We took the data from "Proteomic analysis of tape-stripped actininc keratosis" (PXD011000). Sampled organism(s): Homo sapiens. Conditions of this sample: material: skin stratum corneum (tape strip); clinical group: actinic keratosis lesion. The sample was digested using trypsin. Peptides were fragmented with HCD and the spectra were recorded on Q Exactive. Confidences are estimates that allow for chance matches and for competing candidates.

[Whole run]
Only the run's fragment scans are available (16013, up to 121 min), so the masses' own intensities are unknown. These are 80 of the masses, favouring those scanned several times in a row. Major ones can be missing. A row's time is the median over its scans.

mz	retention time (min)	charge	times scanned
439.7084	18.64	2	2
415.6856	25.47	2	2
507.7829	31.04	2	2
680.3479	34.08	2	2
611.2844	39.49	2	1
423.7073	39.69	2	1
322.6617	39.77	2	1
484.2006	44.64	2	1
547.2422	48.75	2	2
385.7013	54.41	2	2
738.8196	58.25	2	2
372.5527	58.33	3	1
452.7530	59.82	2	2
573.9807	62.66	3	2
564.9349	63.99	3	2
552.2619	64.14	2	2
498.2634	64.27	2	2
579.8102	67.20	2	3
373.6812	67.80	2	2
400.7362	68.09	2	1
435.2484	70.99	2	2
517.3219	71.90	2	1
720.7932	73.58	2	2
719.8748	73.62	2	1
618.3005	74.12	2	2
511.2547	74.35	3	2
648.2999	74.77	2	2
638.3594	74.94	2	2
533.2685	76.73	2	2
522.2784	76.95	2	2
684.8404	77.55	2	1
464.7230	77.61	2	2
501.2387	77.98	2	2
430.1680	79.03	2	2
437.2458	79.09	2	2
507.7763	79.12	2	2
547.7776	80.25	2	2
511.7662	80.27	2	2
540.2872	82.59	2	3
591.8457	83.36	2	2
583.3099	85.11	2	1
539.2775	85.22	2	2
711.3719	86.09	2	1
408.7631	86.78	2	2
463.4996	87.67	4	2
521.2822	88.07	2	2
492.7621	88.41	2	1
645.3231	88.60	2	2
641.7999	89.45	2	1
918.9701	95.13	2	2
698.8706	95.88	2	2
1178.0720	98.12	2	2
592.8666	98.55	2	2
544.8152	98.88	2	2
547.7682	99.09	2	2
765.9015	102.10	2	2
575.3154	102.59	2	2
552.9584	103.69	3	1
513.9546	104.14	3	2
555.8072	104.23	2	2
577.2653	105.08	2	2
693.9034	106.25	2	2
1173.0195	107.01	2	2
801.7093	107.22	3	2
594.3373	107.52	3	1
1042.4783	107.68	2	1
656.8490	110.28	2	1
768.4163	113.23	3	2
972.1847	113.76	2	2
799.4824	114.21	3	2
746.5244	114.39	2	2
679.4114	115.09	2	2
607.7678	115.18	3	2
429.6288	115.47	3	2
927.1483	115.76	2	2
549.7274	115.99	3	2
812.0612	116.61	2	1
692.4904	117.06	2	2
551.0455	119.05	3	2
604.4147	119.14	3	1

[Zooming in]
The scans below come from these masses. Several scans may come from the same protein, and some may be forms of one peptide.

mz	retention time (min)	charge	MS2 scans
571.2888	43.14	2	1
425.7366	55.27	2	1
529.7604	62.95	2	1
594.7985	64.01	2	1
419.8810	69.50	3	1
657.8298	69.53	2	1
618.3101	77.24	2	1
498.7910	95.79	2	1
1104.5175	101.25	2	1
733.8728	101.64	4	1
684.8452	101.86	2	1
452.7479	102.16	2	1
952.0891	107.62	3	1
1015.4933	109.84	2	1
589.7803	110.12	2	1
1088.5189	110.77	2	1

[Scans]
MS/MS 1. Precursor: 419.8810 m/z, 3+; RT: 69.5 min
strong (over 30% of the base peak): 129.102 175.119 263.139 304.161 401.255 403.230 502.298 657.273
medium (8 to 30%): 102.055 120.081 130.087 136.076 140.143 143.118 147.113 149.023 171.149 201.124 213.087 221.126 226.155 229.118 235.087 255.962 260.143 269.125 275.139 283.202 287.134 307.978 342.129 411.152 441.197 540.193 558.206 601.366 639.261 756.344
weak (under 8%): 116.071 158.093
Peptide: VPDESEVVVER - 99%
From: Protein-glutamine gamma-glutamyltransferase E (TGM3, Q08188)
Interpreted peaks: 102.06 [immonium E], 158.09 [y1-NH3], 175.12 [y1], 201.12 [EV-CO internal], 213.09 [PD internal], 229.12 [EV internal], 287.13 [y2-NH3], 304.16 [y2], 342.13 [PDE internal], 403.23 [y3], 441.20 [b4], 502.30 [y4], 558.21 [PDESE internal], 601.37 [y5], 639.26 [b6-H2O], 657.27 [b6], 756.34 [b7]

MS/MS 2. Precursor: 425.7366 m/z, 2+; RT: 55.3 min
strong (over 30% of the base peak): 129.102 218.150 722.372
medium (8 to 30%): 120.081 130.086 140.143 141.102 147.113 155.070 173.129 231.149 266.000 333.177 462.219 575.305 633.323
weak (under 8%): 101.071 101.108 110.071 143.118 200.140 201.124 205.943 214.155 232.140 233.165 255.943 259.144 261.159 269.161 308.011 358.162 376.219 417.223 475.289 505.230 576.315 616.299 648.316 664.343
Peptide: KFLEDAK - 99%
From: Serpin A12 (SERPINA12, Q8IW75)
Interpreted peaks: 101.11 [a1], 120.08 [immonium F], 129.10 [y1-H2O], 130.09 [y1-NH3], 147.11 [y1], 200.14 [y2-H2O], 201.12 [y2-NH3], 218.15 [y2], 233.17 [FL-CO internal], 259.14 [b2-NH3], 261.16 [FL internal], 333.18 [y3], 358.16 [LED internal], 417.22 [precursor-NH3²⁺], 462.22 [y4], 505.23 [FLED internal], 575.31 [y5], 616.30 [b5-NH3], 633.32 [b5], 722.37 [y6]

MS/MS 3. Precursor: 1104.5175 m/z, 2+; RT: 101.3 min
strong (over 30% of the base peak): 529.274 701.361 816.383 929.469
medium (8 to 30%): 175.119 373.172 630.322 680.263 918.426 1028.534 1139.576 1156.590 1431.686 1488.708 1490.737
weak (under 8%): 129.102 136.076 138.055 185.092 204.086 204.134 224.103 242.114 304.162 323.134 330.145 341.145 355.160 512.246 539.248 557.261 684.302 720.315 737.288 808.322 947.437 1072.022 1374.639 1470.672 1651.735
Peptide: SDLGPSYGGW(diox)QVLDATPQER - 90%
From: Protein-glutamine gamma-glutamyltransferase E (TGM3, Q08188)
Interpreted peaks: 136.08 [immonium Y], 175.12 [y1], 185.09 [PS internal], 224.10 [GPS-H2O internal], 242.11 [GPS internal], 304.16 [y2], 355.16 [b4-H2O], 373.17 [b4], 512.25 [y4-NH3], 529.27 [y4], 539.25 [b6-H2O], 557.26 [b6], 630.32 [y5], 680.26 [PSYGGW(diox) internal], 701.36 [y6], 720.32 [b7], 816.38 [y7], 918.43 [y16²⁺], 929.47 [y8], 1028.53 [y9], 1139.58 [y10-NH3], 1156.59 [y10], 1431.69 [y12], 1488.71 [y13]

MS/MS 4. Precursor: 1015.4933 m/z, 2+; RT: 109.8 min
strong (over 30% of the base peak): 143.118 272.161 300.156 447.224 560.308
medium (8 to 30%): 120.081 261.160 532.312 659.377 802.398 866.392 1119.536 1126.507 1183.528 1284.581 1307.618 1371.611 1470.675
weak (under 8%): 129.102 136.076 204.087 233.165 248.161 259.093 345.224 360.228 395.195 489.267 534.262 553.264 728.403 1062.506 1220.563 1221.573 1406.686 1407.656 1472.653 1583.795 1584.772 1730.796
Peptide: (cam)-LEFIVSTGPYPSESAM(ox)TK - 70%
From: Protein-glutamine gamma-glutamyltransferase E (TGM3, Q08188), if the peptide is right
Interpreted peaks: 120.08 [immonium F], 129.10 [y1-H2O], 136.08 [immonium Y], 143.12 [a1], 233.17 [FI-CO internal], 248.16 [y2], 261.16 [FI internal], 272.16 [a2], 300.16 [b2], 360.23 [FIV internal], 395.20 [y3], 447.22 [b3], 489.27 [y5-CH4SO], 532.31 [a4], 553.26 [y5], 560.31 [b4], 659.38 [b5], 728.40 [b6-H2O], 802.40 [y8-CH4SO], 866.39 [y8], 1062.51 [y10-CH4SO], 1119.54 [y11-CH4SO], 1126.51 [y10], 1183.53 [y11], 1284.58 [y12], 1307.62 [y13-CH4SO], 1371.61 [y13], 1406.69 [y14-CH4SO], 1470.68 [y14]

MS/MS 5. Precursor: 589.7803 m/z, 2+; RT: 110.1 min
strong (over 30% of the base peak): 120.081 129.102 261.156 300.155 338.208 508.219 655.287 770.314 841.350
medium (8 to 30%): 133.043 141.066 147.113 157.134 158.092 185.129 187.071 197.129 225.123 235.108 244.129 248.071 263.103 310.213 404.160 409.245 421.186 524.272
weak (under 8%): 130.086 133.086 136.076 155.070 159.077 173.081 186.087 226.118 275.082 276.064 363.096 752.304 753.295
Peptide: (pyro)-QLLADFSC(cam)NK - 99%
From: Protein-glutamine gamma-glutamyltransferase E (TGM3, Q08188)
Interpreted peaks: 120.08 [immonium F], 129.10 [y1-H2O], 130.09 [y1-NH3], 133.04 [immonium C(cam)], 147.11 [y1], 157.13 [LA-CO internal], 159.08 [AD-CO internal], 185.13 [LA internal], 187.07 [AD internal], 197.13 [a2], 225.12 [b2], 235.11 [FS internal], 244.13 [y2-NH3], 248.07 [SC(cam) internal], 261.16 [y2], 263.10 [DF internal], 275.08 [C(cam)N internal], 300.16 [LAD internal], 310.21 [a3], 338.21 [b3], 404.16 [y3-NH3], 409.25 [b4], 421.19 [y3], 508.22 [y4], 524.27 [b5], 655.29 [y5], 752.30 [y6-H2O], 753.30 [y6-NH3], 770.31 [y6], 841.35 [y7]

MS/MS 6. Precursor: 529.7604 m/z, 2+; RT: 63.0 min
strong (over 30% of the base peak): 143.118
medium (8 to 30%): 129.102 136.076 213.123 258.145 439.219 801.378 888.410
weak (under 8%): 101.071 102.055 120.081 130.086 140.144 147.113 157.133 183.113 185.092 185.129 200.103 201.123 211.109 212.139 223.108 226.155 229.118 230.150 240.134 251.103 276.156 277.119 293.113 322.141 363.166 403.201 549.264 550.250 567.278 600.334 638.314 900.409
Peptide: (cam)-ISYAQYEK - 85%
From: Protein-glutamine gamma-glutamyltransferase E (TGM3, Q08188)
Interpreted peaks: 101.07 [immonium Q], 102.06 [immonium E], 129.10 [y1-H2O], 130.09 [y1-NH3], 136.08 [immonium Y], 143.12 [a1], 147.11 [y1], 200.10 [AQ internal], 223.11 [SY-CO internal], 230.15 [a2], 240.13 [b2-H2O], 251.10 [SY internal], 258.15 [b2], 276.16 [y2], 293.11 [YE internal], 322.14 [SYA internal], 363.17 [YAQ internal], 403.20 [b3-H2O], 439.22 [y3], 549.26 [y4-H2O], 550.25 [y4-NH3], 567.28 [y4], 638.31 [y5], 801.38 [y6], 888.41 [y7]

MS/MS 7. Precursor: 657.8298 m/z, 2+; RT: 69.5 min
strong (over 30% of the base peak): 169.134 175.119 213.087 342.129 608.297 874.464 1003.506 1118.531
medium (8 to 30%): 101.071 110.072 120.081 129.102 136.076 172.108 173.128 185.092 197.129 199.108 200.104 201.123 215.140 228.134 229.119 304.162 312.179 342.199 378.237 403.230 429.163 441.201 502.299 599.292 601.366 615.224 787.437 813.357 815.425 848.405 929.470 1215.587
Relative to scan 1, this peptide measures about 57.02 Da heavier. Shared peaks include that scan's b4, y1, y2, y3, y4 and y5. Shifted by that mass: that scan's b7 to 813.36.
Peptide: VPDESE(cam)VVVER - 90%
From: Protein-glutamine gamma-glutamyltransferase E (TGM3, Q08188)
Interpreted peaks: 169.13 [a2], 175.12 [y1], 185.09 [PD-CO internal], 197.13 [b2], 201.12 [VE-CO internal], 213.09 [PD internal], 229.12 [VE internal], 304.16 [y2], 342.13 [PDE internal], 403.23 [y3], 429.16 [PDES internal], 441.20 [b4], 502.30 [y4], 599.29 [y10-H2O²⁺], 601.37 [y5], 608.30 [y10²⁺], 615.22 [PDESE(cam) internal], 787.44 [y6], 813.36 [b7], 874.46 [y7], 1003.51 [y8], 1118.53 [y9], 1215.59 [y10]

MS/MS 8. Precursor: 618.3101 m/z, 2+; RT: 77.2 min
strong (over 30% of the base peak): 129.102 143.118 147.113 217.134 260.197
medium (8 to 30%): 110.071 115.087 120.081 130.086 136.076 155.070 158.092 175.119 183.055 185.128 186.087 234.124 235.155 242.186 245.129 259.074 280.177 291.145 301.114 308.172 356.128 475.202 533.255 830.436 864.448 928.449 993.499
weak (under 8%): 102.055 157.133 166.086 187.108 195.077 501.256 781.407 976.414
Peptide: (cam)-LHM(ox)TGTFDLK - 80%
From: Serpin A12 (SERPINA12, Q8IW75), if the peptide is right
Interpreted peaks: 110.07 [immonium H], 120.08 [immonium F], 129.10 [y1-H2O], 130.09 [y1-NH3], 143.12 [a1], 147.11 [y1], 242.19 [y2-H2O], 260.20 [y2], 280.18 [a2], 308.17 [b2], 501.26 [y9-CH4SO²⁺], 533.26 [y9²⁺], 781.41 [y7], 864.45 [y8-CH4SO], 928.45 [y8], 976.41 [b8]

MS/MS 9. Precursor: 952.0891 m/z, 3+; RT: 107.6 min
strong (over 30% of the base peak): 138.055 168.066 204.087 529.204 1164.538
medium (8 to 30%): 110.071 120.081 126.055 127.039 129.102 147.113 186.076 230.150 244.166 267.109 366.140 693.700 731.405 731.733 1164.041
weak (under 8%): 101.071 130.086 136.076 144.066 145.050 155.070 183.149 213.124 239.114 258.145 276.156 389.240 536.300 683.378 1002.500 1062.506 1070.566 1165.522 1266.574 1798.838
Peptide: HEFDPN(HexNAc2Hex2)VTKEEDFFLEK - 90%
From: Serpin A12 (SERPINA12, Q8IW75)
Interpreted peaks: 110.07 [immonium H], 120.08 [immonium F], 129.10 [y1-H2O], 130.09 [y1-NH3], 138.06 [oxonium HexNAc fragment], 144.07 [oxonium HexNAc fragment], 147.11 [y1], 168.07 [oxonium HexNAc-2H2O], 186.08 [oxonium HexNAc-H2O], 204.09 [oxonium HexNAc], 230.15 [TK internal], 239.11 [a2], 258.15 [y2-H2O], 267.11 [b2], 276.16 [y2], 366.14 [oxonium HexHexNAc], 389.24 [y3], 529.20 [b4], 683.38 [y5], 1062.51 [Y0²⁺], 1164.04 [Y1²⁺], 1164.54 [Y1²⁺+i]

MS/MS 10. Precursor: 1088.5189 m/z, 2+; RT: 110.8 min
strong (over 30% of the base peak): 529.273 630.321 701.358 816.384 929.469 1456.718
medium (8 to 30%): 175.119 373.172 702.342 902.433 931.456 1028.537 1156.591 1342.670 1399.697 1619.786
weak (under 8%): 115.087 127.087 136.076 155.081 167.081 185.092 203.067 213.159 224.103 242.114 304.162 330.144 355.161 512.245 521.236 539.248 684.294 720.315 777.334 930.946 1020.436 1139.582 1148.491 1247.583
Compared with scan 3, this peptide measures about 32.00 Da lighter. Recurring here: scan 3's y2, y4, y5, y6, y7, y8, y9 and y10. Shifted by that mass, divided by the ion's charge: scan 3's y12 to 1399.70, y13 to 1456.72, y16²⁺ to 902.43.
Peptide: SDLGPSYGGWQVLDATPQER - 99%
From: Protein-glutamine gamma-glutamyltransferase E (TGM3, Q08188)
Interpreted peaks: 127.09 [GP-CO internal], 136.08 [immonium Y], 155.08 [GP internal], 167.08 [PS-H2O internal], 175.12 [y1], 185.09 [PS internal], 203.07 [b2], 213.16 [VL internal], 224.10 [GPS-H2O internal], 242.11 [GPS internal], 304.16 [y2], 355.16 [b4-H2O], 373.17 [b4], 512.25 [y4-NH3], 529.27 [y4], 539.25 [b6-H2O], 630.32 [y5], 701.36 [y6], 720.32 [b7], 777.33 [b8], 816.38 [y7], 902.43 [y16²⁺], 929.47 [y8], 930.95 [y17²⁺], 1020.44 [b10], 1028.54 [y9], 1148.49 [b11], 1156.59 [y10], 1342.67 [y11], 1399.70 [y12], 1456.72 [y13], 1619.79 [y14]

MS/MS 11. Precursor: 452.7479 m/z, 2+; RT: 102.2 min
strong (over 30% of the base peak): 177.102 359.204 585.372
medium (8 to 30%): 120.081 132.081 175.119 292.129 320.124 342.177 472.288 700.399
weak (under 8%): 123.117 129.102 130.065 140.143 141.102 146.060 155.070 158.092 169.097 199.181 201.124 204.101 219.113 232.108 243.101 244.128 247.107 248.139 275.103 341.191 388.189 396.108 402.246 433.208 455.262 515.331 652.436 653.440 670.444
Peptide: (cam)-FDILPSR - 65%
From: Protein-glutamine gamma-glutamyltransferase E (TGM3, Q08188), if the peptide is right
Interpreted peaks: 120.08 [immonium F], 158.09 [y1-NH3], 175.12 [y1], 177.10 [a1], 292.13 [a2], 320.12 [b2], 341.19 [y3-H2O], 342.18 [y3-NH3], 359.20 [y3], 433.21 [b3], 455.26 [y4-NH3], 472.29 [y4], 585.37 [y5], 700.40 [y6]

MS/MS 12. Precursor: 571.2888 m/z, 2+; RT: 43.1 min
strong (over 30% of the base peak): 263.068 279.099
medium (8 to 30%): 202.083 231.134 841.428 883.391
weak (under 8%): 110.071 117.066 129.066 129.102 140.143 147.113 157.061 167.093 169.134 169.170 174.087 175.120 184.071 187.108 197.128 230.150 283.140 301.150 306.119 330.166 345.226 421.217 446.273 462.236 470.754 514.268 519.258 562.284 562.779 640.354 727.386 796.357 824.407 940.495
Peptide: NSVNSH(cam)TIGR - 90%
From: Protein-glutamine gamma-glutamyltransferase E (TGM3, Q08188)
Interpreted peaks: 110.07 [immonium H], 174.09 [a2], 175.12 [y1], 184.07 [b2-H2O], 202.08 [b2], 283.14 [b3-H2O], 301.15 [b3], 345.23 [y3], 421.22 [y7²⁺], 446.27 [y4], 462.24 [y8-NH3²⁺], 470.75 [y8²⁺], 514.27 [y9²⁺], 562.28 [precursor-H2O²⁺], 562.78 [precursor-NH3²⁺], 640.35 [y5], 727.39 [y6], 824.41 [y7-NH3], 841.43 [y7], 940.50 [y8]

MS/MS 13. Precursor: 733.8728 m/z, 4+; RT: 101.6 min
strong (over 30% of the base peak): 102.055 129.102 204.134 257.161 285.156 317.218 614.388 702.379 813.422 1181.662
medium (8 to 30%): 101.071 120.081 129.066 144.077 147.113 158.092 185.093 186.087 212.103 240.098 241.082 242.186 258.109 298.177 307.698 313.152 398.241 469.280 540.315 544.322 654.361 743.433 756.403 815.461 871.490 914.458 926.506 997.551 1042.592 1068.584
Peptide: not identified

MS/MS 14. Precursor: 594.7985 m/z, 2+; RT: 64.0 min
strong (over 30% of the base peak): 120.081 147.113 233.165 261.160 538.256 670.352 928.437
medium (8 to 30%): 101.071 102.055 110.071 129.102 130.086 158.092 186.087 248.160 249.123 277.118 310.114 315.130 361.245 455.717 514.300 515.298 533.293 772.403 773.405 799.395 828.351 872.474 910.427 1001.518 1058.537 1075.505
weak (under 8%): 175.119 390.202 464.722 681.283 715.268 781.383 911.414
Peptide: IFEEHGDLTK - 99%
From: Serpin A12 (SERPINA12, Q8IW75)
Interpreted peaks: 102.06 [immonium E], 110.07 [immonium H], 120.08 [immonium F], 129.10 [y1-H2O], 130.09 [y1-NH3], 147.11 [y1], 233.17 [a2], 248.16 [y2], 249.12 [FE-CO internal], 261.16 [b2], 277.12 [FE internal], 310.11 [HGD internal], 361.25 [y3], 390.20 [b3], 455.72 [y8-H2O²⁺], 464.72 [y8²⁺], 533.29 [y5], 538.26 [y9²⁺], 670.35 [y6], 781.38 [y7-H2O], 799.40 [y7], 828.35 [b7], 910.43 [y8-H2O], 911.41 [y8-NH3], 928.44 [y8], 1075.51 [y9]

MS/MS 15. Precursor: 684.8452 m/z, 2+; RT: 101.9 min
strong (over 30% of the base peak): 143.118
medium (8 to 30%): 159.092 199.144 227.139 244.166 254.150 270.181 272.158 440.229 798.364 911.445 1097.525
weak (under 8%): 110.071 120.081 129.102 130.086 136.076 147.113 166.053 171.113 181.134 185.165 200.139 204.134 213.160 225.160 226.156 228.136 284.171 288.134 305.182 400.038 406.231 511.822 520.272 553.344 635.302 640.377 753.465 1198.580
Peptide: (cam)-ITWLYDNTTGK - 85%
From: Protein-glutamine gamma-glutamyltransferase E (TGM3, Q08188)
Interpreted peaks: 129.10 [y1-H2O], 130.09 [y1-NH3], 136.08 [immonium Y], 143.12 [a1], 147.11 [y1], 159.09 [immonium W], 171.11 [b1], 204.13 [y2], 244.17 [a2], 254.15 [b2-H2O], 272.16 [b2], 288.13 [TW internal], 305.18 [y3], 406.23 [y4], 440.23 [b3-H2O], 520.27 [y5], 635.30 [y6], 798.36 [y7], 911.45 [y8], 1097.53 [y9], 1198.58 [y10]

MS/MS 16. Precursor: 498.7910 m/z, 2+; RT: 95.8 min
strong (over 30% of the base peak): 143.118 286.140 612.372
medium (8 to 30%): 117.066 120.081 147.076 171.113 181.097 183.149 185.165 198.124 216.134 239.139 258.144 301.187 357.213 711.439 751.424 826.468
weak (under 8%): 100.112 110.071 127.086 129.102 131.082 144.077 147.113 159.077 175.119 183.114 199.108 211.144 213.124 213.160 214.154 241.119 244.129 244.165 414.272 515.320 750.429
Peptide: (cam)-IDVPTLGPK - 85%
From: Protein-glutamine gamma-glutamyltransferase E (TGM3, Q08188)
Interpreted peaks: 129.10 [y1-H2O], 143.12 [a1], 147.11 [y1], 171.11 [b1], 181.10 [PT-H2O internal], 199.11 [PT internal], 244.17 [y2], 258.14 [a2], 286.14 [b2], 301.19 [y3], 357.21 [a3], 414.27 [y4], 515.32 [y5], 612.37 [y6], 711.44 [y7], 826.47 [y8]

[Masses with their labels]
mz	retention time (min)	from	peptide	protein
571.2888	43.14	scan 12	NSVNSH(cam)TIGR	TGM3
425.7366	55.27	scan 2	KFLEDAK	SERPINA12
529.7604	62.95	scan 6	(cam)-ISYAQYEK	TGM3
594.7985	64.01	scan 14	IFEEHGDLTK	SERPINA12
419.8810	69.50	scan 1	VPDESEVVVER	TGM3
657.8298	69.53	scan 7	VPDESE(cam)VVVER	TGM3
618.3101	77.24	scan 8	(cam)-LHM(ox)TGTFDLK (uncertain)	SERPINA12, if the peptide is right
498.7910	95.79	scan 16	(cam)-IDVPTLGPK	TGM3
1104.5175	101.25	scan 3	SDLGPSYGGW(diox)QVLDATPQER	TGM3
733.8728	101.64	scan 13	unassigned	-
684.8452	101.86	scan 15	(cam)-ITWLYDNTTGK	TGM3
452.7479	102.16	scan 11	(cam)-FDILPSR (uncertain)	TGM3, if the peptide is right
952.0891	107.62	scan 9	HEFDPN(HexNAc2Hex2)VTKEEDFFLEK	SERPINA12
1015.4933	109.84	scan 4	(cam)-LEFIVSTGPYPSESAM(ox)TK (uncertain)	TGM3, if the peptide is right
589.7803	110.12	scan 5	(pyro)-QLLADFSC(cam)NK	TGM3
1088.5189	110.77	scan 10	SDLGPSYGGWQVLDATPQER	TGM3

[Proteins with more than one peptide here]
- Scans 1, 3, 5, 6, 7, 10, 12, 15 and 16: 7 peptides of Protein-glutamine gamma-glutamyltransferase E (TGM3, Q08188). These scans cover residues 341-360, 398-408, 412-421, 555-562, 578-588, 644-652 and 670-679 of its 693 residues. Scans 4 and 11 may belong here too.
- Scans 2, 9 and 14: 3 peptides of Serpin A12 (SERPINA12, Q8IW75). These scans cover residues 149-155, 216-232 and 331-340 of its 414 residues. Scan 8 may belong here too.